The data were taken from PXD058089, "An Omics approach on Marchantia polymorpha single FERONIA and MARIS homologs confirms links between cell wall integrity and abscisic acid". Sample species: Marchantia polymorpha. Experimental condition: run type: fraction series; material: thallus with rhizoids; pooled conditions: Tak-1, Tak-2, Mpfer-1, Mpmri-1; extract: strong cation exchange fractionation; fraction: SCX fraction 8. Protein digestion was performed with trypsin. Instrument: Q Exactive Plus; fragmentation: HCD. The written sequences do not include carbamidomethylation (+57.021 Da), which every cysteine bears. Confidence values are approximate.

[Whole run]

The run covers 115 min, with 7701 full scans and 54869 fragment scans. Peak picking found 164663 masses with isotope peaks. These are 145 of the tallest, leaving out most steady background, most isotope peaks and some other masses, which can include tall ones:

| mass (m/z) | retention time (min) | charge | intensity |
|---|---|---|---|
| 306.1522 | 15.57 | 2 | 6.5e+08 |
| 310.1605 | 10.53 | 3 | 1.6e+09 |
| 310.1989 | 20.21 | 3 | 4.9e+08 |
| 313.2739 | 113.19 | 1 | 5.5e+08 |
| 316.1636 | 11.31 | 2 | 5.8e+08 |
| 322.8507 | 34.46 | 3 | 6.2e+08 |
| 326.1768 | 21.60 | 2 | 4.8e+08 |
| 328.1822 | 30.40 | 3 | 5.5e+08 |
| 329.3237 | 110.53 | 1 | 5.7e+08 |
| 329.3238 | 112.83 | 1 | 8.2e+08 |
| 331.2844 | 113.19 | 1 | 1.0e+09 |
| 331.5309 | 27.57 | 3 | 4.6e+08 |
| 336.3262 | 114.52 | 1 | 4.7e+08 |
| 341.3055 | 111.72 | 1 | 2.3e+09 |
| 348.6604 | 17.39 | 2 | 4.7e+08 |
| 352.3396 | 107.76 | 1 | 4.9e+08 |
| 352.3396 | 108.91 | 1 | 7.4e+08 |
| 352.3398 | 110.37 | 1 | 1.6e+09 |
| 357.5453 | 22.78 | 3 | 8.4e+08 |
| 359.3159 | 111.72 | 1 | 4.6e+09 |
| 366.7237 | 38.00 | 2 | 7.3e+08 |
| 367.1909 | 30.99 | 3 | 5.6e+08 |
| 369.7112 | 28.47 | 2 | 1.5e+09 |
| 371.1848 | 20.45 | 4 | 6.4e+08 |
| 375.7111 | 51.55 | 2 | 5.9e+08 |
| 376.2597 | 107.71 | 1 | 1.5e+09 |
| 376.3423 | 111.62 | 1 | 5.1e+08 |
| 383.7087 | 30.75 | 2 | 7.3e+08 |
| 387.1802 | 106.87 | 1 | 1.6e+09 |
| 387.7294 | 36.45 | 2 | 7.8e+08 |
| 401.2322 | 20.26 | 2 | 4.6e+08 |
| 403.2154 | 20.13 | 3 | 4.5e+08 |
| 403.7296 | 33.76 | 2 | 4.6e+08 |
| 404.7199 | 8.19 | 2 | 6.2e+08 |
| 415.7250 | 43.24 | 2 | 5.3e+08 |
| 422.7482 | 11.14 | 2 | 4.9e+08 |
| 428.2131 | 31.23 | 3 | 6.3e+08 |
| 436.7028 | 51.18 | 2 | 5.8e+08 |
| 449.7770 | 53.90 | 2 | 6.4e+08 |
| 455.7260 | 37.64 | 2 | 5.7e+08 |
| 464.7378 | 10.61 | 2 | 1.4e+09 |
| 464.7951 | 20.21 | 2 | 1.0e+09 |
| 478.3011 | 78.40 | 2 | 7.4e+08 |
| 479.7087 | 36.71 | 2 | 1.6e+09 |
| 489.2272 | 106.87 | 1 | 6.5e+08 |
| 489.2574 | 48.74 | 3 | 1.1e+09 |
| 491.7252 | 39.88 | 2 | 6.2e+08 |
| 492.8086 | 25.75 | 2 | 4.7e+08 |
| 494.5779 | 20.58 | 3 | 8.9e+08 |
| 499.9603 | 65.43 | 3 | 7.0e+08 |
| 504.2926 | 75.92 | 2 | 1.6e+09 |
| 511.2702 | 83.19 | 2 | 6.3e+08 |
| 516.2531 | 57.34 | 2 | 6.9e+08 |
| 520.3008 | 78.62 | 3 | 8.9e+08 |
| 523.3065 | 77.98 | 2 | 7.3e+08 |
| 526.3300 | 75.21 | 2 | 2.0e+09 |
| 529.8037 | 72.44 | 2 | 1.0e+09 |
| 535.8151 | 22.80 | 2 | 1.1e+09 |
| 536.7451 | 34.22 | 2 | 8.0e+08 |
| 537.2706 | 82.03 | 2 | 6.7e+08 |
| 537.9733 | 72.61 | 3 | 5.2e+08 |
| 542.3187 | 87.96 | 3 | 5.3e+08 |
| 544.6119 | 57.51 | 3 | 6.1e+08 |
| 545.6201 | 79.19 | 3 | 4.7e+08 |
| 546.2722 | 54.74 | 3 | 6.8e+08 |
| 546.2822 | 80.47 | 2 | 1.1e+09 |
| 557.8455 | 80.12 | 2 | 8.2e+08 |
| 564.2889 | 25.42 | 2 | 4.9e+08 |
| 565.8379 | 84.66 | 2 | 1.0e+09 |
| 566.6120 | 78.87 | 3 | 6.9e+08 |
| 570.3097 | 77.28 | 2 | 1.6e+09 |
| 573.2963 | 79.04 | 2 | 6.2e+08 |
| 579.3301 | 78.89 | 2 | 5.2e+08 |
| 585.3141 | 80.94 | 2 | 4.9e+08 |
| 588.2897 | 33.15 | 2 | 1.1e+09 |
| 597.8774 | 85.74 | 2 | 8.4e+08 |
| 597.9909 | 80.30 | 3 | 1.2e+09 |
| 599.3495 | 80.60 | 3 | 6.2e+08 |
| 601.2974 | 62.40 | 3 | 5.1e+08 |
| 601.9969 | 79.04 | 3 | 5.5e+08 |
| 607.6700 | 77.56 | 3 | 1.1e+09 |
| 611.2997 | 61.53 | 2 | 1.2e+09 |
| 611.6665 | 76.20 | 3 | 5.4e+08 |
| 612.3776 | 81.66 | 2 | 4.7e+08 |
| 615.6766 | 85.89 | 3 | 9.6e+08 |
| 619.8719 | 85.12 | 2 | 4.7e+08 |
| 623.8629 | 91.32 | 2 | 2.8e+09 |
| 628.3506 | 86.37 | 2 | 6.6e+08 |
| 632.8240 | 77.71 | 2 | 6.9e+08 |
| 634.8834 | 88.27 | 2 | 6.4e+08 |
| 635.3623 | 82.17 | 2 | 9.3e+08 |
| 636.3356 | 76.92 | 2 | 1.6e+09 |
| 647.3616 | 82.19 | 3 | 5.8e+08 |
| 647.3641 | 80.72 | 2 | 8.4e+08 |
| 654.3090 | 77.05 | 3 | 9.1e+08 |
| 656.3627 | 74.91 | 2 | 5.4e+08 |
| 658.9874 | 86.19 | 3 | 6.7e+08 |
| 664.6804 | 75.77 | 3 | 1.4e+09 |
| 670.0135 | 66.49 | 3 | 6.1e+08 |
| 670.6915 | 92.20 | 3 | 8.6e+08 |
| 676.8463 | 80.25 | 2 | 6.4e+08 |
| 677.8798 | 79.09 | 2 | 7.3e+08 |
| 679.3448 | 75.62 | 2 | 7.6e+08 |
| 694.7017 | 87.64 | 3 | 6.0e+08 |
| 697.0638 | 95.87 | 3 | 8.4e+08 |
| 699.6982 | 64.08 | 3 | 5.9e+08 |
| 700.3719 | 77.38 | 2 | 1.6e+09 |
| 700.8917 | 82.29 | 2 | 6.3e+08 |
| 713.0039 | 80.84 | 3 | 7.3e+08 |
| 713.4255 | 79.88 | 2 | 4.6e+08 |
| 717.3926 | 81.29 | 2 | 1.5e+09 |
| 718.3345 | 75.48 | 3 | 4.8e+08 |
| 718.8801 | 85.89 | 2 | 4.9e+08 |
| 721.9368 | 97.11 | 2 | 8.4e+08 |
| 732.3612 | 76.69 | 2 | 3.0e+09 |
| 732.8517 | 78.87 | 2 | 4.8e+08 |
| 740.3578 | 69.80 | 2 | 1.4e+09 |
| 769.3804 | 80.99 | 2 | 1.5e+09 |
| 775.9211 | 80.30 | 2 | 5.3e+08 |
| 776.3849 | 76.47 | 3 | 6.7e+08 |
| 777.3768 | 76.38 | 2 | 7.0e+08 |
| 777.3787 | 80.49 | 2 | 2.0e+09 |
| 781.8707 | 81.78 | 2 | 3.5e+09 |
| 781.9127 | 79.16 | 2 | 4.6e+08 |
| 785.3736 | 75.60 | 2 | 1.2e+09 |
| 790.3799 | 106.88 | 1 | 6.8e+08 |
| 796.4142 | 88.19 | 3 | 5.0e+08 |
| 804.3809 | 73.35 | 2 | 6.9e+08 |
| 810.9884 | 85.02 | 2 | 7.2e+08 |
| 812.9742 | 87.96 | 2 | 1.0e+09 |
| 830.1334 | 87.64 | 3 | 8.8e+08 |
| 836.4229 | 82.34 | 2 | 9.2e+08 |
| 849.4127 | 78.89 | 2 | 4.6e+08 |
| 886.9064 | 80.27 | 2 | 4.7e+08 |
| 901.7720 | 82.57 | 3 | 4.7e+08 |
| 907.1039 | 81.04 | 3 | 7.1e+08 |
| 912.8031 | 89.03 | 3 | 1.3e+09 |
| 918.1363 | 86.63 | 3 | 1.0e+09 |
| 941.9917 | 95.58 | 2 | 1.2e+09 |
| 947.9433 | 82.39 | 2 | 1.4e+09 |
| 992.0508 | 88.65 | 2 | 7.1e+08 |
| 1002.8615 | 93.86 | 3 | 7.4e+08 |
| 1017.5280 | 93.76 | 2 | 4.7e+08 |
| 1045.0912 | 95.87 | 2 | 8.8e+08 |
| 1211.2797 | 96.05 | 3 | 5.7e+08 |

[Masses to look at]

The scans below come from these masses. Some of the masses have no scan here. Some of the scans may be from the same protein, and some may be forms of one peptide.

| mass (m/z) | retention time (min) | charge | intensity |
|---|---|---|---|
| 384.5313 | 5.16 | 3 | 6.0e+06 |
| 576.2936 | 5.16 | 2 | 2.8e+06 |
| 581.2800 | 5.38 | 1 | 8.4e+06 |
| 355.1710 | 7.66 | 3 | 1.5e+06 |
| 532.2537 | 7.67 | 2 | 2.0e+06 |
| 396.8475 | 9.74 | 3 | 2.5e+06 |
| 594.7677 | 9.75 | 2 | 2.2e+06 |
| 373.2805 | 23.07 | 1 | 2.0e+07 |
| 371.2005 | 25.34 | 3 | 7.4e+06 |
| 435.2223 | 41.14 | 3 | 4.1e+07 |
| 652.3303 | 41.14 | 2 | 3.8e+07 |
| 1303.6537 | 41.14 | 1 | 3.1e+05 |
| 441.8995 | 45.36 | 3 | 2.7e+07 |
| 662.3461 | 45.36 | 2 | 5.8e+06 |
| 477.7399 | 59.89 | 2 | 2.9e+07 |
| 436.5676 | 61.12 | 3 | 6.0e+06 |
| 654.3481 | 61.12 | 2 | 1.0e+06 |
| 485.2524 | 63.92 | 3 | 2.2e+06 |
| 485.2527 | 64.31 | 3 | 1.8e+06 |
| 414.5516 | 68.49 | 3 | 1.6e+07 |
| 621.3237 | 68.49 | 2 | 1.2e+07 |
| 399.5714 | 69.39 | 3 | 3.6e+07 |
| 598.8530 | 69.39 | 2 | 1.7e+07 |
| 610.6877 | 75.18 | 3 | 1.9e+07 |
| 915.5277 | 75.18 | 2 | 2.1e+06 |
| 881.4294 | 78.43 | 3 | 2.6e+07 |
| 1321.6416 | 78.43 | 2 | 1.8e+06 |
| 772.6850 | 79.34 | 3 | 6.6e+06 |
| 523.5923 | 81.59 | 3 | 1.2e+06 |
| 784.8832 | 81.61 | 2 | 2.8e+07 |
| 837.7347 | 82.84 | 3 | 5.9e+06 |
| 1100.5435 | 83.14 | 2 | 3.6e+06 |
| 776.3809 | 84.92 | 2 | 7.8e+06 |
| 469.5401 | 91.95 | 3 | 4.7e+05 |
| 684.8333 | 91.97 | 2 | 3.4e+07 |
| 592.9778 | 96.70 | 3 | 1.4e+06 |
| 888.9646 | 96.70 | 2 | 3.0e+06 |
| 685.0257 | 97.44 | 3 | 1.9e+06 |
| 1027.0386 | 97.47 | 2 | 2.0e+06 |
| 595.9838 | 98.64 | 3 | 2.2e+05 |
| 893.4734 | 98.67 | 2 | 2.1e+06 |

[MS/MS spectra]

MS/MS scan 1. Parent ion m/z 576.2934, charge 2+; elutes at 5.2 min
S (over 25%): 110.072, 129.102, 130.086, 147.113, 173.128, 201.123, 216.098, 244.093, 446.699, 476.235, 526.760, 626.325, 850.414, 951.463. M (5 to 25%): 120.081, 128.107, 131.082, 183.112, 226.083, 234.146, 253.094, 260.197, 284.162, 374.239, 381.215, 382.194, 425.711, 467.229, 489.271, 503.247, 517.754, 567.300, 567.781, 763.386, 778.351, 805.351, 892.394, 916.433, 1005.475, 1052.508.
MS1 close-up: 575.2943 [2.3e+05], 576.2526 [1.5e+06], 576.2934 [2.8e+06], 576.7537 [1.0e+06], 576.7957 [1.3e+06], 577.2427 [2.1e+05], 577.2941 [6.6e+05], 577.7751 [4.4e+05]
Proposed sequence: VTTSHHDNLK
Chance of being right: 99%
Peak identities:
110.072  immonium H
129.102  y1-H2O+
130.086  y1-NH3+
147.113  y1+
173.128  a2+
183.112  b2-H2O+
201.123  b2+
253.094  int HD
260.197  y2+
284.162  b3-H2O+
374.239  y3+
382.194  y6++
425.711  y7++
446.699  b8++
467.229  y8-H2O++
476.235  y8++
489.271  y4+
517.754  y9-H2O++
526.760  y9++
567.781  p-NH3++
626.325  y5+
763.386  y6+
778.351  b7+
850.414  y7+
892.394  b8+
951.463  y8+
1005.475  b9+
1052.508  y9+

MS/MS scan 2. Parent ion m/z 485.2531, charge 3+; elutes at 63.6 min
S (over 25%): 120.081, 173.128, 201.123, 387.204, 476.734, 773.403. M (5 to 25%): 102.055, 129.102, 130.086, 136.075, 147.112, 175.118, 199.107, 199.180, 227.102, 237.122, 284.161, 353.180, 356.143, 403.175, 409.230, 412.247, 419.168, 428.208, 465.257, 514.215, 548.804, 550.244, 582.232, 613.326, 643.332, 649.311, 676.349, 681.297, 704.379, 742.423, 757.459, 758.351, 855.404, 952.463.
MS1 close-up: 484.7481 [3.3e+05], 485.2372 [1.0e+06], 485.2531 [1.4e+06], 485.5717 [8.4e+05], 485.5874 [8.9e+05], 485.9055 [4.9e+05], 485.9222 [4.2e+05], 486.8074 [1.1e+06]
Proposed sequence: SLSTIPPDFSPHR
Chance of being right: 99%
Peak identities:
120.081  immonium F
173.128  a2+
175.118  y1+
201.123  b2+
409.230  y3+
428.208  y7++
476.734  y8++
643.332  y5+
681.297  int PDFSPH
758.351  y6+
855.404  y7+
952.463  y8+

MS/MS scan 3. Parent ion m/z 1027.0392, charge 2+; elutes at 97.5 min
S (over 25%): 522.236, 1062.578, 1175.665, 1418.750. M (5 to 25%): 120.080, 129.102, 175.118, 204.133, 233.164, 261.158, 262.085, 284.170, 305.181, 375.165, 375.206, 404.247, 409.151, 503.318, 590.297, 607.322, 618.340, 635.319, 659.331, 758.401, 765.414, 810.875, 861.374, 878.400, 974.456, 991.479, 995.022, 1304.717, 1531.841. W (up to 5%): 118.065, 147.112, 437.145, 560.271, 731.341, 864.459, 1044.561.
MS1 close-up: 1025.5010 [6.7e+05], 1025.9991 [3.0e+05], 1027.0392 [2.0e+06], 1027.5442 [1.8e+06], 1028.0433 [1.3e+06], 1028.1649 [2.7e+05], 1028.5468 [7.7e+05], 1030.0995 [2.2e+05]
Proposed sequence: LFNM(ox)INELPTVFDVVTGK
Chance of being right: 99%
Peak identities:
120.080  immonium F
129.102  y1-H2O+
147.112  y1+
204.133  y2+
233.164  a2+
261.158  b2+
262.085  int NM(ox)
305.181  y3+
375.165  int NM(ox)I
375.206  b3+
404.247  y4+
409.151  int FNM(ox)
503.318  y5+
522.236  b4+
560.271  int PTVFD
607.322  a5+
618.340  y6+
635.319  b5+
731.341  b6-H2O+
765.414  y7+
861.374  b7-NH3+
878.400  b7+
974.456  b8-NH3+
991.479  b8+
1044.561  y10-H2O+
1062.578  y10+
1175.665  y11+
1304.717  y12+
1418.750  y13+
1531.841  y14+

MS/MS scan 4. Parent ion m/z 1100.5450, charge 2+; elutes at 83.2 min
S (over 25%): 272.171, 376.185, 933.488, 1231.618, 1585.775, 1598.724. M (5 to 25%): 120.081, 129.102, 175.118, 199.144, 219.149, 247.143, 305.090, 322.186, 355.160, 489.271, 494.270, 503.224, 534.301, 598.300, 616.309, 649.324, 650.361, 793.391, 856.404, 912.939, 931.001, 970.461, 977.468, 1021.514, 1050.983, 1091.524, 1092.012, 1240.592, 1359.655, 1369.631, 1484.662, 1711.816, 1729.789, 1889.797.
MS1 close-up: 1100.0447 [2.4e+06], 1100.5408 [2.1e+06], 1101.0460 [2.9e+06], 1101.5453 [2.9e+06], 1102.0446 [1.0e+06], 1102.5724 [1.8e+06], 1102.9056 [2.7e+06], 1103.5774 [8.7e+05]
Proposed sequence: VFEILNDEFNN(deam)SKDYVPR
Chance of being right: 45%
Next best: VFEILNDEFN(deam)NSKDYVPR (confidence 45%)
Peak identities for the leading candidate:
120.081  immonium F
175.118  y1+
219.149  a2+
247.143  b2+
272.171  y2+
376.185  b3+
489.271  b4+
534.301  y4+
649.324  y5+
856.404  y14++
912.939  y15++
977.468  y16++
1050.983  y17++
1091.524  p-H2O++
1092.012  p-NH3++
1240.592  y10+
1369.631  y11+
1484.662  y12+

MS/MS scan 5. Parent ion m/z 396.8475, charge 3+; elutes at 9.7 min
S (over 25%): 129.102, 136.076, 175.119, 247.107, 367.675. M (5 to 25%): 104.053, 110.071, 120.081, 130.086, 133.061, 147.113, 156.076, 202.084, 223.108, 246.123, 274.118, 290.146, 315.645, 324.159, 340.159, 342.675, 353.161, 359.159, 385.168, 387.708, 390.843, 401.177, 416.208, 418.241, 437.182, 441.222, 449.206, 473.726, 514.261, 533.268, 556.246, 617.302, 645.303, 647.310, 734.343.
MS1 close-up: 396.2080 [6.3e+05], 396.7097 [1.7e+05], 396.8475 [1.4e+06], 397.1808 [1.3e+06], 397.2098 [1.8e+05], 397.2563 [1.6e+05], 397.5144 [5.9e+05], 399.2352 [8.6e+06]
Proposed sequence: QYYSNDKDR
Chance of being right: 99%
Peak identities:
136.076  immonium Y
175.119  y1+
274.118  b2-H2O+
290.146  y2+
315.645  y5-NH3++
324.159  y5++
359.159  y6-NH3++
367.675  y6++
390.843  p-H2O+++
418.241  y3+
437.182  b3-H2O+
449.206  y7++
533.268  y4+
647.310  y5+
734.343  y6+

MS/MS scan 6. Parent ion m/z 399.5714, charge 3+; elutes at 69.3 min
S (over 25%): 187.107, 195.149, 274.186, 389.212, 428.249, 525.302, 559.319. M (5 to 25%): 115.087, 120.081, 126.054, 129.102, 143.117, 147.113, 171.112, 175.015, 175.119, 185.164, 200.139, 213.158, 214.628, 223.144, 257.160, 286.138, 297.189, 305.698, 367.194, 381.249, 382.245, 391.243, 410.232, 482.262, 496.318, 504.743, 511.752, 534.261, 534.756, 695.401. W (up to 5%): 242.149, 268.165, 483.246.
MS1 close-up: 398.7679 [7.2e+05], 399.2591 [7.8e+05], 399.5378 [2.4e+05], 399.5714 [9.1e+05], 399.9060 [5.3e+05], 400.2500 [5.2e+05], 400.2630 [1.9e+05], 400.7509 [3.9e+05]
Proposed sequence: AKLDPLGLDVR
Chance of being right: 99%
Peak identities:
143.117  int LG-CO
171.112  int LG
175.119  y1+
200.139  b2+
214.628  b4++
257.160  y2-NH3+
268.165  int PLG
274.186  y2+
286.138  int GLD
381.249  int PLGL
389.212  y3+
428.249  b4+
525.302  b5+
559.319  y5+
695.401  b7+

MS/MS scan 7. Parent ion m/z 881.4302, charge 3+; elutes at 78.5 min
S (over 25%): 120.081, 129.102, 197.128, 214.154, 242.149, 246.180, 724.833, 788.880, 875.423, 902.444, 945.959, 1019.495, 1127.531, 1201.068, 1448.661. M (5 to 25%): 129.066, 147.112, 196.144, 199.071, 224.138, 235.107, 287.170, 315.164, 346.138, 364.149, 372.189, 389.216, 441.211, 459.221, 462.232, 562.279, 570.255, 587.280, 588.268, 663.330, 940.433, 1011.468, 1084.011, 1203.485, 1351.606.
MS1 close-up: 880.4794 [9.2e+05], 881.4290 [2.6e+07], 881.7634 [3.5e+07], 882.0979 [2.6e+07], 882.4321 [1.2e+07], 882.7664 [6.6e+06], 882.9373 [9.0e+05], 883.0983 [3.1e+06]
Proposed sequence: QIFSEFSGGIKPPNEAGGYTGSGDVK
Chance of being right: 99%
Peak identities:
120.081  immonium F
129.066  int AG
129.102  y1-H2O+
147.112  y1+
214.154  a2+
224.138  b2-H2O+
235.107  int FS
242.149  b2+
246.180  y2+
315.164  int SGGI
346.138  int FSE-H2O
364.149  int FSE
372.189  b3-NH3+
389.216  b3+
459.221  b4-NH3+
562.279  y6+
587.280  b5-H2O+
588.268  b5-NH3+
663.330  y7+
724.833  y15++
788.880  y16++
875.423  p-H2O+++
902.444  y19++
940.433  y10+
945.959  y20++
1011.468  y11+
1019.495  y21++
1084.011  y22++
1127.531  y23++
1201.068  y24++
1351.606  y14+
1448.661  y15+

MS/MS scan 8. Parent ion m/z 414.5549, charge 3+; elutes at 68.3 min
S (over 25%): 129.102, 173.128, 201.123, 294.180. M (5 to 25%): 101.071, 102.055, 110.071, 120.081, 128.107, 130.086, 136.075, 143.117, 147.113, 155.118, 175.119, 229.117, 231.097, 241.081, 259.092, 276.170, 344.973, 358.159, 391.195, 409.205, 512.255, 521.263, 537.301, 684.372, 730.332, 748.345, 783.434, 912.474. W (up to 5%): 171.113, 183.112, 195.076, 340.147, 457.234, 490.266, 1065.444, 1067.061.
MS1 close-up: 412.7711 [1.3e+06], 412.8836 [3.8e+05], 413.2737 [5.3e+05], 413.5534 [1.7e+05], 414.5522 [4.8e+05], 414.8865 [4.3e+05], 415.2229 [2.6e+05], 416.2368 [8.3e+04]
Proposed sequence: TVEEVFKDFK
Chance of being right: 90%
Peak identities:
102.055  immonium E
120.081  immonium F
129.102  y1-H2O+
130.086  y1-NH3+
147.113  y1+
173.128  a2+
183.112  b2-H2O+
201.123  b2+
229.117  int VE
231.097  int EE-CO
241.081  int EE-H2O
259.092  int EE
276.170  y2-H2O+
294.180  y2+
340.147  int VEE-H2O
358.159  int VEE
391.195  y3-H2O+
409.205  y3+
490.266  int VFKD
512.255  y8-H2O++
521.263  y8++
537.301  y4+
684.372  y5+
783.434  y6+
912.474  y7+

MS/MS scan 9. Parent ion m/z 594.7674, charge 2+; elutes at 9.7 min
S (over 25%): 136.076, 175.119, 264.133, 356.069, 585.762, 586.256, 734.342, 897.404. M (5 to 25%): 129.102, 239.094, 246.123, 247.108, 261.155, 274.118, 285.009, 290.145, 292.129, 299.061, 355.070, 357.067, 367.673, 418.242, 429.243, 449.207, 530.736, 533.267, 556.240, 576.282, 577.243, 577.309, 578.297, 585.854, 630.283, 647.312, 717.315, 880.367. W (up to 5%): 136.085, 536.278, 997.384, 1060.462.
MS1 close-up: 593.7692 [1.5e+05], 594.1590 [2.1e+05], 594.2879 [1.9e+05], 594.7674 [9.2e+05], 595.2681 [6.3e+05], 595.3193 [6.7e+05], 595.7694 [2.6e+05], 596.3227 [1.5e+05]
The same neutral mass as scan 5, in a different charge state and at about the same time. The peaks in common include scan 5's y1+, y2+, y3+, y4+, y5+, y6+, y6++ and y7++.
Proposed sequence: QYYSNDKDR
Chance of being right: 99%
Peak identities:
136.076  immonium Y
175.119  y1+
264.133  a2+
274.118  b2-H2O+
290.145  y2+
292.129  b2+
367.673  y6++
418.242  y3+
449.207  y7++
530.736  y8++
533.267  y4+
585.762  p-H2O++
586.256  p-NH3++
630.283  y5-NH3+
647.312  y5+
717.315  y6-NH3+
734.342  y6+
897.404  y7+
997.384  b8-NH3+
1060.462  y8+

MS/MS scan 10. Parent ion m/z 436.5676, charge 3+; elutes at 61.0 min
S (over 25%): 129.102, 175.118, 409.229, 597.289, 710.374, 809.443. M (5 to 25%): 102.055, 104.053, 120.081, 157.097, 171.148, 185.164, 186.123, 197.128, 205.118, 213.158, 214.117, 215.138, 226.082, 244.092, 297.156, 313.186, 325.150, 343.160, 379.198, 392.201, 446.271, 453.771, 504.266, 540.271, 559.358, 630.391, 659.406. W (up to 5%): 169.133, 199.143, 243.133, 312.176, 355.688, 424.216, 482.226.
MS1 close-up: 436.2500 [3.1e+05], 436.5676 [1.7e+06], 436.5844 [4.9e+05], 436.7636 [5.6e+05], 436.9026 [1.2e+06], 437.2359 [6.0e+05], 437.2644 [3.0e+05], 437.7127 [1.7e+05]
Proposed sequence: GVENVVIGMPHR
Chance of being right: 99%
Peak identities:
102.055  immonium E
104.053  immonium M
129.102  a2+
157.097  b2+
171.148  int VV-CO
175.118  y1+
185.164  int VI-CO
186.123  int NV-CO
199.143  int VV
205.118  y3++
213.158  int VI
214.117  int NV
226.082  int EN-H2O
244.092  int EN
312.176  y2+
313.186  int NVV
325.150  int VEN-H2O
343.160  int VEN
355.688  y6++
392.201  y3-NH3+
409.229  y3+
482.226  b5-NH3+
540.271  y4+
597.289  y5+
710.374  y6+
809.443  y7+

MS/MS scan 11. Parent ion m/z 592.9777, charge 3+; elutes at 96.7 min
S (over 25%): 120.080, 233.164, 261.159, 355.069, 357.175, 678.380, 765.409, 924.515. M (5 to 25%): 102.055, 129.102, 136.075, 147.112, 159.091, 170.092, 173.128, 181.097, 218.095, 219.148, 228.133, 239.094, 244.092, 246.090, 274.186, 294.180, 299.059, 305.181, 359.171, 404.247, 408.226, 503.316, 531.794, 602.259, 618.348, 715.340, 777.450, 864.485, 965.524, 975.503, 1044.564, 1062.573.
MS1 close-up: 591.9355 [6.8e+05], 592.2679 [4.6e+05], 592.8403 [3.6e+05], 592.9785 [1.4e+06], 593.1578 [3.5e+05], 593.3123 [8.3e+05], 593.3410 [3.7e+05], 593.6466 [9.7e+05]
Compared with scan 3, this peptide measures about 276.15 Da lighter. The peaks in common include that scan's y1+, y3+, y4+, y5+, y6+, y7+ and y10+. Moved by the same mass: scan 3's b4+ to 246.090 (b2+ here), b5+ to 359.171 (b3+ here), b7+ to 602.259 (b5+ here), b8+ to 715.340 (b6+ here).
Proposed sequence: NMINELPTVFDVVTGK
Chance of being right: 99%
Peak identities:
102.055  immonium E
120.080  immonium F
129.102  y1-H2O+
147.112  y1+
218.095  a2+
228.133  int IN
244.092  int NE
246.090  b2+
305.181  y3+
357.175  int INE
359.171  b3+
404.247  y4+
503.316  y5+
531.794  y10++
602.259  b5+
618.348  y6+
715.340  b6+
765.409  y7+
864.485  y8+
965.524  y9+
1044.564  y10-H2O+
1062.573  y10+

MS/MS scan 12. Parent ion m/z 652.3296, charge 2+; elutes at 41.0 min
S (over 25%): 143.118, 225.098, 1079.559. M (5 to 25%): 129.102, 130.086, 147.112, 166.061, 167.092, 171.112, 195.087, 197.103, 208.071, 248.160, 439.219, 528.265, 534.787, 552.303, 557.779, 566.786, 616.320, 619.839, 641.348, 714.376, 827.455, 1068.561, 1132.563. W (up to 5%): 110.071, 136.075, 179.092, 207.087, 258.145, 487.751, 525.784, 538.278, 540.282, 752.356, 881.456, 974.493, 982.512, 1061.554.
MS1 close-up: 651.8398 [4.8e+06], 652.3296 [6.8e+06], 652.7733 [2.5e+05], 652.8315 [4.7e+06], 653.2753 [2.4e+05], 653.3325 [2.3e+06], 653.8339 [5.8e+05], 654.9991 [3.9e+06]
Proposed sequence: SHPTSLEIYEK
Chance of being right: 99%
Peak identities:
110.071  immonium H
129.102  y1-H2O+
130.086  y1-NH3+
136.075  immonium Y
147.112  y1+
197.103  a2+
207.087  b2-H2O+
225.098  b2+
258.145  y2-H2O+
439.219  y3+
528.265  int PTSLE
540.282  y9++
552.303  y4+
641.348  int PTSLEI
752.356  b7+
881.456  y7+
982.512  y8+
1061.554  y9-H2O+
1079.559  y9+
Looks chimeric with: AVGTM(ox)LSHELTK, 2+, precursor 651.84. Ions: b2+ 171.112, y2+ 248.160, y6+ 714.376, y7+ 827.455, y8+ 974.493, y10+ 1132.563

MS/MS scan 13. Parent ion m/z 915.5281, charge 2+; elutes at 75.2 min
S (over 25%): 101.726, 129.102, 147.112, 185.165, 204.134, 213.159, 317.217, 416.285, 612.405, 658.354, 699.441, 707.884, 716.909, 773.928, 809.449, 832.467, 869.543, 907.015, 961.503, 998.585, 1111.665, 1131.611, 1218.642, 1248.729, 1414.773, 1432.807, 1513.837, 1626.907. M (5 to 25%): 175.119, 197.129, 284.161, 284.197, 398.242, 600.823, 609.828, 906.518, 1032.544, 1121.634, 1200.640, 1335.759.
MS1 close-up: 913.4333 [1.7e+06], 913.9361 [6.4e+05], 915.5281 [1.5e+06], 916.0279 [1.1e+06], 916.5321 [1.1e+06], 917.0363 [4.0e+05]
Proposed sequence: LVANPSHLEAVSPVVIGK
Chance of being right: 99%
Peak identities:
129.102  y1-H2O+
147.112  y1+
185.165  a2+
197.129  int PV
204.134  y2+
213.159  b2+
284.161  int VSP
284.197  b3+
317.217  y3+
398.242  b4+
416.285  y4+
600.823  b12-H2O++
609.828  b12++
612.405  y6+
658.354  b13++
699.441  y7+
707.884  b14++
716.909  y14++
773.928  y15++
809.449  y16++
832.467  b8+
869.543  y9+
906.518  p-H2O++
907.015  p-NH3++
961.503  b9+
998.585  y10+
1032.544  b10+
1111.665  y11+
1131.611  b11+
1200.640  b12-H2O+
1218.642  b12+
1248.729  y12+
1335.759  y13+
1414.773  b14+
1432.807  y14+
1513.837  b15+
1626.907  b16+

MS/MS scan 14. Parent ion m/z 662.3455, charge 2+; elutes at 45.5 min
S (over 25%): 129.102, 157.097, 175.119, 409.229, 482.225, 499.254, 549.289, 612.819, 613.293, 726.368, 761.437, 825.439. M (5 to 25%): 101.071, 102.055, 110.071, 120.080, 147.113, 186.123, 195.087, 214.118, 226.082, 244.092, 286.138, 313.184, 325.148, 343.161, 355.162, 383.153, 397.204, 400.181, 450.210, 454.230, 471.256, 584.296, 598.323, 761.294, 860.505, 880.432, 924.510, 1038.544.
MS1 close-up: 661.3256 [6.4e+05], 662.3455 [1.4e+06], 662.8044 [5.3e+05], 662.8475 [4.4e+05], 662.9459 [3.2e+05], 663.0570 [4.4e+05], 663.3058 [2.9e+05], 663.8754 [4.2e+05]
Relative to scan 10, the neutral mass is about 16.00 Da heavier. The peaks in common include that scan's b2+, y1+ and y3+. Moved by the same mass: scan 10's y5+ to 613.293, y6+ to 726.368, y7+ to 825.439.
Proposed sequence: GVENVVIGM(ox)PHR
Chance of being right: 99%
Peak identities:
102.055  immonium E
110.071  immonium H
129.102  a2+
157.097  b2+
175.119  y1+
186.123  int NV-CO
214.118  int NV
226.082  int EN-H2O
244.092  int EN
286.138  b3+
313.184  int NVV
325.148  int VEN-H2O
343.161  int VEN
383.153  b4-NH3+
400.181  b4+
409.229  y3+
471.256  a5+
482.225  b5-NH3+
499.254  b5+
549.289  y5-CH4SO+
584.296  y10++
598.323  b6+
613.293  y5+
726.368  y6+
761.437  y7-CH4SO+
825.439  y7+
860.505  y8-CH4SO+
924.510  y8+
1038.544  y9+

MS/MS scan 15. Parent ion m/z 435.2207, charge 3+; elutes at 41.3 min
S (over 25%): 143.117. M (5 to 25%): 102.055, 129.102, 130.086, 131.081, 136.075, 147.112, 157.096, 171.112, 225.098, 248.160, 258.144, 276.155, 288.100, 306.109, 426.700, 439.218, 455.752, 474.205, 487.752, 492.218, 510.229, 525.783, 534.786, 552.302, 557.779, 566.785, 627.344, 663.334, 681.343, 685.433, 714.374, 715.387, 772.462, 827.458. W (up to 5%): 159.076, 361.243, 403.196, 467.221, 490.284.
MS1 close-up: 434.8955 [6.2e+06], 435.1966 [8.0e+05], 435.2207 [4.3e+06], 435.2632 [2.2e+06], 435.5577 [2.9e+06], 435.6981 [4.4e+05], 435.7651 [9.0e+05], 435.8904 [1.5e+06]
The same neutral mass as scan 12, in a different charge state and at about the same time. Recurring here: that scan's b2+, y1+, y3+ and y4+.
Proposed sequence: SHPTSLEIYEK
Chance of being right: 99%
Peak identities:
102.055  immonium E
129.102  y1-H2O+
130.086  y1-NH3+
136.075  immonium Y
147.112  y1+
225.098  b2+
258.144  y2-H2O+
276.155  y2+
439.218  y3+
492.218  b5-H2O+
510.229  b5+
552.302  y4+
663.334  y5-H2O+
681.343  y5+
Looks chimeric with: AVGTM(ox)LSHELTK, 3+, precursor 434.90. Ions: b2+ 171.112, y2+ 248.160, y3+ 361.243, y4+ 490.284, y5+ 627.344, y6+ 714.374, y7+ 827.458

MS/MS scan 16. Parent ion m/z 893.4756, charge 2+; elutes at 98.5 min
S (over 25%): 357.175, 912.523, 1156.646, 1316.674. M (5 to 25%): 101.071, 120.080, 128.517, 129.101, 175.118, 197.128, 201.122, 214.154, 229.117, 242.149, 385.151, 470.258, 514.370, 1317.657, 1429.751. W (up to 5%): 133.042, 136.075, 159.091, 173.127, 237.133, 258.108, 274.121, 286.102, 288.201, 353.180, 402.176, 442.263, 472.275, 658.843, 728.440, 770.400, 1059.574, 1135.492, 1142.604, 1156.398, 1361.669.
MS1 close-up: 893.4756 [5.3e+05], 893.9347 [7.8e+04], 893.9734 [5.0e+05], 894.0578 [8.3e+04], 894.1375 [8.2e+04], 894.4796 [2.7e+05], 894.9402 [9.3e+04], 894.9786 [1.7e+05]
Proposed sequence: VEQLCPFPWDLILR
Chance of being right: 99%
Peak identities:
101.071  immonium Q
120.080  immonium F
133.042  immonium C(cam)
159.091  immonium W
175.118  y1+
201.122  a2+
214.154  int QL-CO
229.117  b2+
242.149  int QL
258.108  int EQ
274.121  int LC
288.201  y2+
357.175  b3+
402.176  int QLC
442.263  a4+
470.258  b4+
514.370  y4+
658.843  y10++
770.400  y12-H2O++
912.523  y7+
1156.646  y9+
1316.674  y10+
1429.751  y11+

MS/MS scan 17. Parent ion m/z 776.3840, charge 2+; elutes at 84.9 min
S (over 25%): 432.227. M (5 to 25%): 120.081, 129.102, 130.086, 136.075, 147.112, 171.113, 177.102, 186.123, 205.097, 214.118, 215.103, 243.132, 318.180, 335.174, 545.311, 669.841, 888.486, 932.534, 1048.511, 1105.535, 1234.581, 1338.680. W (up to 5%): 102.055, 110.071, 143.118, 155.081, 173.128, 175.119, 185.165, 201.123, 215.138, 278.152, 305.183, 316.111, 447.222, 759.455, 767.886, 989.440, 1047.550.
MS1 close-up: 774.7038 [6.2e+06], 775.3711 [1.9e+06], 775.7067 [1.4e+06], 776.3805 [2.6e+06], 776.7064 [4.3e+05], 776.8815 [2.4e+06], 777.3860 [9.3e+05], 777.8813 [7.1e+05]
Proposed sequence: FGLEGCETLIPGMK
Chance of being right: 99%
Peak identities:
102.055  immonium E
120.081  immonium F
129.102  y1-H2O+
130.086  y1-NH3+
143.118  int GL-CO
147.112  y1+
155.081  int PG
171.113  int GL
177.102  a2+
205.097  b2+
215.138  int TL
243.132  int LE
278.152  y2+
318.180  b3+
335.174  y3+
432.227  y4+
447.222  b4+
545.311  y5+
888.486  y8+
989.440  b9-H2O+
1048.511  y9+
1105.535  y10+
1234.581  y11+

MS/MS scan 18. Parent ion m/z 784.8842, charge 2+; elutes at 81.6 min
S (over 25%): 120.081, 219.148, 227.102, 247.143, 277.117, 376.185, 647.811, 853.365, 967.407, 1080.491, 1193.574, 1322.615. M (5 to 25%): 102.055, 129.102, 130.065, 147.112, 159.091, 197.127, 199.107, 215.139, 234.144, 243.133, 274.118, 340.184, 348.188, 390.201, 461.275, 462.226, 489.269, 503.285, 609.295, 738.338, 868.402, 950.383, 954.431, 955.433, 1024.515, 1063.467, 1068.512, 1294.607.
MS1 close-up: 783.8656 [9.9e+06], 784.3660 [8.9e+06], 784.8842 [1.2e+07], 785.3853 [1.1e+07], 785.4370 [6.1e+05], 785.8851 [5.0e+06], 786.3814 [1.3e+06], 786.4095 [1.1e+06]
Proposed sequence: VFEILNDEFNNSK
Chance of being right: 99%
Peak identities:
102.055  immonium E
120.081  immonium F
129.102  y1-H2O+
147.112  y1+
215.139  int EI-CO
219.148  a2+
234.144  y2+
243.133  int EI
247.143  b2+
277.117  int FE
348.188  y3+
376.185  b3+
390.201  int FEI
461.275  a4+
462.226  y4+
489.269  b4+
503.285  int FEIL
609.295  y5+
738.338  y6+
853.365  y7+
950.383  y8-NH3+
967.407  y8+
1063.467  y9-NH3+
1080.491  y9+
1193.574  y10+
1322.615  y11+

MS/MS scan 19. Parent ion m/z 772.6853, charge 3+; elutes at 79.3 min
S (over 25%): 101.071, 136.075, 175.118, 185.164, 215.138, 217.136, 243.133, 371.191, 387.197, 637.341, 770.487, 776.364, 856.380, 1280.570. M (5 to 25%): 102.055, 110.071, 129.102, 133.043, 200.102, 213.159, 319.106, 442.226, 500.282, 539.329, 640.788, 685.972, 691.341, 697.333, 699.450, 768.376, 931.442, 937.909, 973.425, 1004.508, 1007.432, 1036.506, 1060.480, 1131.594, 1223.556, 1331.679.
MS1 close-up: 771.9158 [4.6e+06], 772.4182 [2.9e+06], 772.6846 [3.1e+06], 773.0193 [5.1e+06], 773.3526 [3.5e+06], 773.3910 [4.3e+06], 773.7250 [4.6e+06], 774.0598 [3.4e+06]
Proposed sequence: LEQAYCGTIGYEYMHIPDR
Chance of being right: 99%
Peak identities:
101.071  immonium Q
102.055  immonium E
110.071  immonium H
133.043  immonium C(cam)
136.075  immonium Y
175.118  y1+
200.102  int QA
215.138  a2+
243.133  b2+
319.106  int CGT
371.191  b3+
387.197  y3+
442.226  b4+
500.282  y4+
637.341  y5+
640.788  y10++
697.333  y11++
768.376  y6+
776.364  y13++
856.380  y14++
931.442  y7+
937.909  y15++
973.425  y16++
1060.480  y8+
1223.556  y9+
1280.570  y10+

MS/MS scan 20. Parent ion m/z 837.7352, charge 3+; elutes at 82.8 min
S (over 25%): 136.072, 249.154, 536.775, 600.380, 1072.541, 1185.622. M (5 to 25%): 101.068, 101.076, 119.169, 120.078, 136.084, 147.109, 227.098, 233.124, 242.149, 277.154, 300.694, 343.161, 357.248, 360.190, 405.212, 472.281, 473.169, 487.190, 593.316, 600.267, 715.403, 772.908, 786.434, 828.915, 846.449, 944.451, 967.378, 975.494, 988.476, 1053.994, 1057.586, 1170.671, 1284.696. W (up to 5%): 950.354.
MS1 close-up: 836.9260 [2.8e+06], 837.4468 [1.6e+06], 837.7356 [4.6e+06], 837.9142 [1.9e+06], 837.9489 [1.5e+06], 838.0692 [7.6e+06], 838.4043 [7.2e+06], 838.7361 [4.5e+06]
Proposed sequence: YLQMSDDNPYVIPEMDPSLRK
Chance of being right: 99%
Peak identities:
242.149  int LQ
277.154  b2+
300.694  y5++
360.190  int PYV
405.212  b3+
473.169  int PEMD
536.775  y9++
593.316  y10++
600.380  y5+
715.403  y6+
772.908  y13++
846.449  y7+
950.354  b8-NH3+
967.378  b8+
975.494  y8+
988.476  y17++
1053.994  y18++
1072.541  y9+
1185.622  y10+
1284.696  y11+

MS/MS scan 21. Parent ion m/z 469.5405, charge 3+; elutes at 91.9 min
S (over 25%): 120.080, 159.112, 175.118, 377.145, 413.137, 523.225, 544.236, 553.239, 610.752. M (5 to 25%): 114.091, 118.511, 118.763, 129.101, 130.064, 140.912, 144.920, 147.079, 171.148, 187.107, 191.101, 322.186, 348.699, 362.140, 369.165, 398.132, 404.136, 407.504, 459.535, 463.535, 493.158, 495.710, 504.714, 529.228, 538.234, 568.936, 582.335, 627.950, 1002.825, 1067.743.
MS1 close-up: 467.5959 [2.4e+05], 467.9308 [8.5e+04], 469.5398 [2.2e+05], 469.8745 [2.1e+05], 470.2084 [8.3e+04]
Proposed sequence: SVDPSWDLFFR + a calcium ion in place of two protons (+37.947 Da) (site open)
Chance of being right: 90%
Peak identities:
120.080  immonium F
159.112  a2+
175.118  y1+
187.107  b2+
322.186  y2+
369.165  y8+++
407.504  y9+++
463.535  p-H2O+++
495.710  y7-H2O++
504.714  y7++
544.236  y8-H2O++
553.239  y8++
582.335  y4+
610.752  y9++

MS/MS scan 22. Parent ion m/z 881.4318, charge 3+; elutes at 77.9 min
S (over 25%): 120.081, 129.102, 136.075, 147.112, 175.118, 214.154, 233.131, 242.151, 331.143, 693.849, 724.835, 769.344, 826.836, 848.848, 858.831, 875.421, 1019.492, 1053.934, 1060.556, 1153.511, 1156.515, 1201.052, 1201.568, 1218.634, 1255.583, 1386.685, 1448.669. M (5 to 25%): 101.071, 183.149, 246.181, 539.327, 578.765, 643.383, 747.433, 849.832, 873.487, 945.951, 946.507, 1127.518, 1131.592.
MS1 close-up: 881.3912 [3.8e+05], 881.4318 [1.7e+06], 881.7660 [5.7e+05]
The same precursor as scan 7. The peaks in common include that scan's y1+, y2+, y15+, y15++, y20++, y21++, y23++ and y24++.
Proposed sequence: QIFSEFSGGIKPPNEAGGYTGSGDVK
Chance of being right: 90%
Peak identities:
101.071  a1+
120.081  immonium F
129.102  y1-H2O+
136.075  immonium Y
147.112  y1+
214.154  a2+
242.151  b2+
246.181  y2+
724.835  y15++
875.421  p-H2O+++
945.951  y20++
1019.492  y21++
1127.518  y23++
1201.052  y24++
1448.669  y15+

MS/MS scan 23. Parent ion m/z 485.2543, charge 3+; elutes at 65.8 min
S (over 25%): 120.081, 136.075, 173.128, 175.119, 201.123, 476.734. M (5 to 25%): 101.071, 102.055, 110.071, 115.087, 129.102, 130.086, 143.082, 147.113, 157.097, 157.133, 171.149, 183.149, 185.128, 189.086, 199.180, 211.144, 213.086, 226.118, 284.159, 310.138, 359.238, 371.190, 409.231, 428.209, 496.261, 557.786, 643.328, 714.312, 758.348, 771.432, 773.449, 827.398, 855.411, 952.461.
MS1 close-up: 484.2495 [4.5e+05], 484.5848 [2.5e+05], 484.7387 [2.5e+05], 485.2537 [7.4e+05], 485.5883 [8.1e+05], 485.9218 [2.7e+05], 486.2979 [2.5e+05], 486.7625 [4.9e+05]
The same precursor as scan 2, but 2 min later. The peaks in common include scan 2's b2+, y1+, y3+, y5+, y7+, y7++, y8+ and y8++.
Proposed sequence: SLSTIPPDFSPHR
Chance of being right: 99%
Peak identities:
110.071  immonium H
120.081  immonium F
173.128  a2+
175.119  y1+
183.149  int IP-CO
189.086  int ST
201.123  b2+
211.144  int IP
213.086  int PD
310.138  int PPD
371.190  b4-H2O+
409.231  y3+
428.209  y7++
476.734  y8++
496.261  y4+
643.328  y5+
855.411  y7+
952.461  y8+

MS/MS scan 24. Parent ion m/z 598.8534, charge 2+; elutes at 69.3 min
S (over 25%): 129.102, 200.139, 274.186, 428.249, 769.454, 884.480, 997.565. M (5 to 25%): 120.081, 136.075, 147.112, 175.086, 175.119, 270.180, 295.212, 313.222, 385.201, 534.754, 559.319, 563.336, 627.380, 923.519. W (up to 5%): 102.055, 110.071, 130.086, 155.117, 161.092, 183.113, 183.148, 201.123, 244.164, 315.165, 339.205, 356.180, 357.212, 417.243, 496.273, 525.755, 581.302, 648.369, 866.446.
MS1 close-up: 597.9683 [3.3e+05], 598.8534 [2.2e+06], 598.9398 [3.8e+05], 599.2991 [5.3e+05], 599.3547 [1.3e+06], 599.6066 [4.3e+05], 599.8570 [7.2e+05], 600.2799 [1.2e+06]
The same neutral mass as scan 6, at another charge and at about the same time. The peaks in common include scan 6's b2+, b4+, y1+, y2+ and y5+.
Proposed sequence: AKLDPLGLDVR
Chance of being right: 99%
Peak identities:
175.119  y1+
183.113  b2-NH3+
200.139  b2+
274.186  y2+
295.212  b3-H2O+
313.222  b3+
339.205  b7-H2O++
357.212  int KLD
428.249  b4+
496.273  int PLGLD
559.319  y5+
563.336  y10++
769.454  y7+
884.480  y8+
923.519  b9+
997.565  y9+

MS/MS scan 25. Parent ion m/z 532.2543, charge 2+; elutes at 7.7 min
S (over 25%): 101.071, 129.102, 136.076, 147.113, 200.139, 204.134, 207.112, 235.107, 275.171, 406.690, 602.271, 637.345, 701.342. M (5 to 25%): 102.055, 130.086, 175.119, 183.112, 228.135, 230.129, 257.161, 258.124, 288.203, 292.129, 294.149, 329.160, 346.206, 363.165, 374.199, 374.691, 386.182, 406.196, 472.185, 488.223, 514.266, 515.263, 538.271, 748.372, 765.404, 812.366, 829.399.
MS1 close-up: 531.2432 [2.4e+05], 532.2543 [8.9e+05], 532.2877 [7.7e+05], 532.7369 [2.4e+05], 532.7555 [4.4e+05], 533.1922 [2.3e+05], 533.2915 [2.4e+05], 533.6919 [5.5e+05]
Proposed sequence: AYQVNGHM(ox)K
Chance of being right: 99%
Peak identities:
101.071  immonium Q
129.102  y1-H2O+
130.086  y1-NH3+
136.076  immonium Y
147.113  y1+
200.139  int QV-CO
207.112  a2+
228.135  int QV
235.107  b2+
292.129  int YQ
294.149  y2+
363.165  b3+
406.690  y7-NH3++
488.223  y4+
538.271  y5-CH4SO+
602.271  y5+
637.345  y6-CH4SO+
701.342  y6+
765.404  y7-CH4SO+
812.366  y7-NH3+
829.399  y7+

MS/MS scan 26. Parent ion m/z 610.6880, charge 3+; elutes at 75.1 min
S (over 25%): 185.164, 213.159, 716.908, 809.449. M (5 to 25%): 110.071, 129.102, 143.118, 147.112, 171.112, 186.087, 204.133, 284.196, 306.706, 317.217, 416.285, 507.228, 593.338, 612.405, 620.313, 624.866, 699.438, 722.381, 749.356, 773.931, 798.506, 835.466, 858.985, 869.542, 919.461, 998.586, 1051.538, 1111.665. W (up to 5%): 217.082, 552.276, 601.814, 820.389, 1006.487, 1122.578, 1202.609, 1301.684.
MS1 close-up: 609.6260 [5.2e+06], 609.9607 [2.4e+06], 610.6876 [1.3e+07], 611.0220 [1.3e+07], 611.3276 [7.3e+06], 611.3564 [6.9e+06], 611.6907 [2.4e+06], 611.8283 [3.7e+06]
Same neutral mass as scan 13, at another charge and at about the same time. The peaks in common include scan 13's y6+, y7+, y9+, y10+, y11+, y14++, y15++ and y16++.
Proposed sequence: LVANPSHLEAVSPVVIGK
Chance of being right: 99%
Peak identities:
110.071  immonium H
129.102  y1-H2O+
143.118  int VA-CO
147.112  y1+
171.112  int VA
185.164  a2+
186.087  int AN
204.133  y2+
213.159  b2+
284.196  b3+
306.706  y6++
317.217  y3+
416.285  y4+
612.405  y6+
624.866  y12++
699.438  y7+
716.908  y14++
773.931  y15++
798.506  y8+
809.449  y16++
858.985  y17++
869.542  y9+
998.586  y10+
1111.665  y11+

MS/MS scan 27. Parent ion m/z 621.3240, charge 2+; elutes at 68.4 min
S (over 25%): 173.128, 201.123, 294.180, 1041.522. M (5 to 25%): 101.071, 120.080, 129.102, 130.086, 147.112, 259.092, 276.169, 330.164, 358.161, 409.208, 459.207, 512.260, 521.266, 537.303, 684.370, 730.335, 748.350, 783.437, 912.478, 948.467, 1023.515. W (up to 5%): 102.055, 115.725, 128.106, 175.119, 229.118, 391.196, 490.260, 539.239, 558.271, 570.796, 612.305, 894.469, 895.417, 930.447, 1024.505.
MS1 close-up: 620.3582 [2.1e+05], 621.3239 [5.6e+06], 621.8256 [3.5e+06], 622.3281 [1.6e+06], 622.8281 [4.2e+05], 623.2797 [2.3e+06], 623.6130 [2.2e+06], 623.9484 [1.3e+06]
The same neutral mass as scan 8, in a different charge state and at about the same time. Shared peaks include scan 8's y1+, y2+, y3+, y4+, y5+, y6+, y7+ and y8++.
Proposed sequence: TVEEVFKDFK
Chance of being right: 99%
Peak identities:
102.055  immonium E
120.080  immonium F
129.102  y1-H2O+
130.086  y1-NH3+
147.112  y1+
173.128  a2+
201.123  b2+
229.118  int VE
259.092  int EE
276.169  y2-H2O+
294.180  y2+
330.164  b3+
358.161  int VEE
391.196  y3-H2O+
409.208  y3+
459.207  b4+
512.260  y8-H2O++
521.266  y8++
537.303  y4+
558.271  b5+
570.796  y9++
684.370  y5+
783.437  y6+
894.469  y7-H2O+
912.478  y7+
930.447  b8-H2O+
948.467  b8+
1023.515  y8-H2O+
1041.522  y8+

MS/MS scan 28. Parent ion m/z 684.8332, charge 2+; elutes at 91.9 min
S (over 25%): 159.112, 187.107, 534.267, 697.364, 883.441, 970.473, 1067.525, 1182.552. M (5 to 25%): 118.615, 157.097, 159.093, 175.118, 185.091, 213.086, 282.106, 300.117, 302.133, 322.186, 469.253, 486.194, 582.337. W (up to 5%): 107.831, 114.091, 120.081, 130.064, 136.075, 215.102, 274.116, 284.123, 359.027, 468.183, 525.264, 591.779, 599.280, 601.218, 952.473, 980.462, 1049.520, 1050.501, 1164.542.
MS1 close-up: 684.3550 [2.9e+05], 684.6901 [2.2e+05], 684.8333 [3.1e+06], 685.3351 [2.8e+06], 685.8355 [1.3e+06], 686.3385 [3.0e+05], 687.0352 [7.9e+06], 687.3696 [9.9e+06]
Compared with scan 21, this peptide measures about 37.95 Da lighter. The peaks in common include that scan's b2+, y1+, y2+ and y4+. Shifted by that mass, divided by the ion's charge: scan 21's y8++ to 534.267, y9++ to 591.779.
Proposed sequence: SVDPSWDLFFR
Chance of being right: 99%
Peak identities:
120.081  immonium F
157.097  int PS-CO
159.093  immonium W
159.112  a2+
175.118  y1+
185.091  int PS
187.107  b2+
213.086  int DP
215.102  int VD
274.116  int SW
282.106  int DPS-H2O
284.123  b3-H2O+
300.117  int DPS
302.133  b3+
322.186  y2+
469.253  y3+
486.194  int DPSW
525.264  y8-H2O++
534.267  y8++
582.337  y4+
591.779  y9++
599.280  int PSWDL
697.364  y5+
883.441  y6+
970.473  y7+
1049.520  y8-H2O+
1050.501  y8-NH3+
1067.525  y8+
1164.542  y9-H2O+
1182.552  y9+

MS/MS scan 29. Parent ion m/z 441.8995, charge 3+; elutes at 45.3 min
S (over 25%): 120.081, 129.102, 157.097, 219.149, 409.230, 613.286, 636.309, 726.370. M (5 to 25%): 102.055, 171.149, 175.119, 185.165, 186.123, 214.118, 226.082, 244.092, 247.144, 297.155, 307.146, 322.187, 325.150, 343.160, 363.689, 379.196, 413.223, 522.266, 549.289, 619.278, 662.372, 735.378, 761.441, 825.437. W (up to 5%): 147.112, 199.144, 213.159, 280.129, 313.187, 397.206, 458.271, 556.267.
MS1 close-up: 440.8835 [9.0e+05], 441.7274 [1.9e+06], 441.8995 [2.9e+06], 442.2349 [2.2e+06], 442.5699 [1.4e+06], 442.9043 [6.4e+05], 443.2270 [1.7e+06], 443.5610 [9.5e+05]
Same neutral mass as scan 14, at another charge and at about the same time. The peaks in common include that scan's b2+, y1+, y3+, y5+, y6+ and y7+.
Proposed sequence: GVENVVIGM(ox)PHR
Chance of being right: 99%
Peak identities:
102.055  immonium E
129.102  a2+
157.097  b2+
171.149  int VV-CO
175.119  y1+
185.165  int VI-CO
186.123  int NV-CO
199.144  int VV
213.159  int VI
214.118  int NV
226.082  int EN-H2O
244.092  int EN
307.146  y5++
313.187  int NVV
325.150  int VEN-H2O
343.160  int VEN
363.689  y6++
409.230  y3+
413.223  y7++
549.289  y5-CH4SO+
556.267  y4+
613.286  y5+
662.372  y6-CH4SO+
726.370  y6+
761.441  y7-CH4SO+
825.437  y7+

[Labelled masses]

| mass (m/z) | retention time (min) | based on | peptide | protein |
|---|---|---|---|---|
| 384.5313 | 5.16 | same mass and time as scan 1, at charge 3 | VTTSHHDNLK | PHD-type domain-containing protein (A0AAF6AKG2) |
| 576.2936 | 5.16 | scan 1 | VTTSHHDNLK | PHD-type domain-containing protein (A0AAF6AKG2) |
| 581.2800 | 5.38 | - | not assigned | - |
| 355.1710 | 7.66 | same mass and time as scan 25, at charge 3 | AYQVNGHM(ox)K | 2-oxoglutarate dehydrogenase, mitochondrial (A0A176WDE6) |
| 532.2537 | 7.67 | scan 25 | AYQVNGHM(ox)K | 2-oxoglutarate dehydrogenase, mitochondrial (A0A176WDE6) |
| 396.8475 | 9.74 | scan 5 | QYYSNDKDR | 2-oxoglutarate dehydrogenase, mitochondrial (A0A176WDE6) |
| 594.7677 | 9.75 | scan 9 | QYYSNDKDR | 2-oxoglutarate dehydrogenase, mitochondrial (A0A176WDE6) |
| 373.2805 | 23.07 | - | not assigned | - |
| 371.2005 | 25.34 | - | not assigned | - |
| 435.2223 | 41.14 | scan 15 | SHPTSLEIYEK | 2-oxoglutarate dehydrogenase, mitochondrial (A0A176WDE6) |
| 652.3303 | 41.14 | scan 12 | SHPTSLEIYEK | 2-oxoglutarate dehydrogenase, mitochondrial (A0A176WDE6) |
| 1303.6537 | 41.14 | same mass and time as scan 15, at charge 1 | SHPTSLEIYEK | 2-oxoglutarate dehydrogenase, mitochondrial (A0A176WDE6) |
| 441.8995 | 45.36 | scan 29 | GVENVVIGM(ox)PHR | 2-oxoglutarate dehydrogenase, mitochondrial (A0A176WDE6) |
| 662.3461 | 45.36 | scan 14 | GVENVVIGM(ox)PHR | 2-oxoglutarate dehydrogenase, mitochondrial (A0A176WDE6) |
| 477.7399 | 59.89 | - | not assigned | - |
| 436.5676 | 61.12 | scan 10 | GVENVVIGMPHR | 2-oxoglutarate dehydrogenase, mitochondrial (A0A176WDE6) |
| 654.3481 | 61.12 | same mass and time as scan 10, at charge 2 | GVENVVIGMPHR | 2-oxoglutarate dehydrogenase, mitochondrial (A0A176WDE6) |
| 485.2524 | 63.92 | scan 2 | SLSTIPPDFSPHR | 2-oxoglutarate dehydrogenase, mitochondrial (A0A176WDE6) |
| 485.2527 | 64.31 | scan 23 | SLSTIPPDFSPHR | 2-oxoglutarate dehydrogenase, mitochondrial (A0A176WDE6) |
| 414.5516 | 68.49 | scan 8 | TVEEVFKDFK | PHD-type domain-containing protein (A0AAF6AKG2) |
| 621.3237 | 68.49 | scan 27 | TVEEVFKDFK | PHD-type domain-containing protein (A0AAF6AKG2) |
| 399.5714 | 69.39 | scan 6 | AKLDPLGLDVR | 2-oxoglutarate dehydrogenase, mitochondrial (A0A176WDE6) |
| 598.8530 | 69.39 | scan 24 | AKLDPLGLDVR | 2-oxoglutarate dehydrogenase, mitochondrial (A0A176WDE6) |
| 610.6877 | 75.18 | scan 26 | LVANPSHLEAVSPVVIGK | 2-oxoglutarate dehydrogenase, mitochondrial (A0A176WDE6) |
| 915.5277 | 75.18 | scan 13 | LVANPSHLEAVSPVVIGK | 2-oxoglutarate dehydrogenase, mitochondrial (A0A176WDE6) |
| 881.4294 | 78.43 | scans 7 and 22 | QIFSEFSGGIKPPNEAGGYTGSGDVK | 2-oxoglutarate dehydrogenase, mitochondrial (A0A176WDE6) |
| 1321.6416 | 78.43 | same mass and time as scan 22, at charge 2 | QIFSEFSGGIKPPNEAGGYTGSGDVK | 2-oxoglutarate dehydrogenase, mitochondrial (A0A176WDE6) |
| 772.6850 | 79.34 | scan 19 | LEQAYCGTIGYEYMHIPDR | 2-oxoglutarate dehydrogenase, mitochondrial (A0A176WDE6) |
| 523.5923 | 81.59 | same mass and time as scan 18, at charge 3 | VFEILNDEFNNSK | 2-oxoglutarate dehydrogenase, mitochondrial (A0A176WDE6) |
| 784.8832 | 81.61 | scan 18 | VFEILNDEFNNSK | 2-oxoglutarate dehydrogenase, mitochondrial (A0A176WDE6) |
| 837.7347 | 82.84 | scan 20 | YLQMSDDNPYVIPEMDPSLRK | 2-oxoglutarate dehydrogenase, mitochondrial (A0A176WDE6) |
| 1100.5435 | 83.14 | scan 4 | VFEILNDEFNN(deam)SKDYVPR (uncertain) | 2-oxoglutarate dehydrogenase, mitochondrial (A0A176WDE6) |
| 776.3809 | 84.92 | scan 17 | FGLEGCETLIPGMK | 2-oxoglutarate dehydrogenase, mitochondrial (A0A176WDE6) |
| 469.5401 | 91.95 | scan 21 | SVDPSWDLFFR with a calcium ion in place of two protons (+37.947 Da) (unlocalised) | 2-oxoglutarate dehydrogenase, mitochondrial (A0A176WDE6) |
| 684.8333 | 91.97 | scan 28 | SVDPSWDLFFR | 2-oxoglutarate dehydrogenase, mitochondrial (A0A176WDE6) |
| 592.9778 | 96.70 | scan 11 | NMINELPTVFDVVTGK | PHD-type domain-containing protein (A0AAF6AKG2) |
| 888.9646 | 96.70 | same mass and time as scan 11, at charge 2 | NMINELPTVFDVVTGK | PHD-type domain-containing protein (A0AAF6AKG2) |
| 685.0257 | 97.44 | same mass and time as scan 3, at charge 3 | LFNM(ox)INELPTVFDVVTGK | PHD-type domain-containing protein (A0AAF6AKG2) |
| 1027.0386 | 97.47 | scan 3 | LFNM(ox)INELPTVFDVVTGK | PHD-type domain-containing protein (A0AAF6AKG2) |
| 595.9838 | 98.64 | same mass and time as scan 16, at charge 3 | VEQLCPFPWDLILR | 2-oxoglutarate dehydrogenase, mitochondrial (A0A176WDE6) |
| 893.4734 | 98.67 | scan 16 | VEQLCPFPWDLILR | 2-oxoglutarate dehydrogenase, mitochondrial (A0A176WDE6) |

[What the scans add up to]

- Scans 1, 3, 8, 11 and 27: 4 peptides of PHD-type domain-containing protein (Mp_1g01670, A0AAF6AKG2). These scans cover residues 12-21, 122-139 and 164-173 of its 267 residues.
- Scans 2, 4, 5, 6, 7, 9, 10, 12, 13, 14, 15, 16, 17, 18, 19, 20, 21, 22, 23, 24, 25, 26, 28 and 29: 15 peptides of 2-oxoglutarate dehydrogenase, mitochondrial (AXG93_4188s1010, A0A176WDE6). These scans cover residues 107-117, 146-165, 214-232, 282-295, 305-316, 332-357, 378-395, 400-408, 540-550, 570-587, 624-636, 803-823 and 942-955 of its 1049 residues.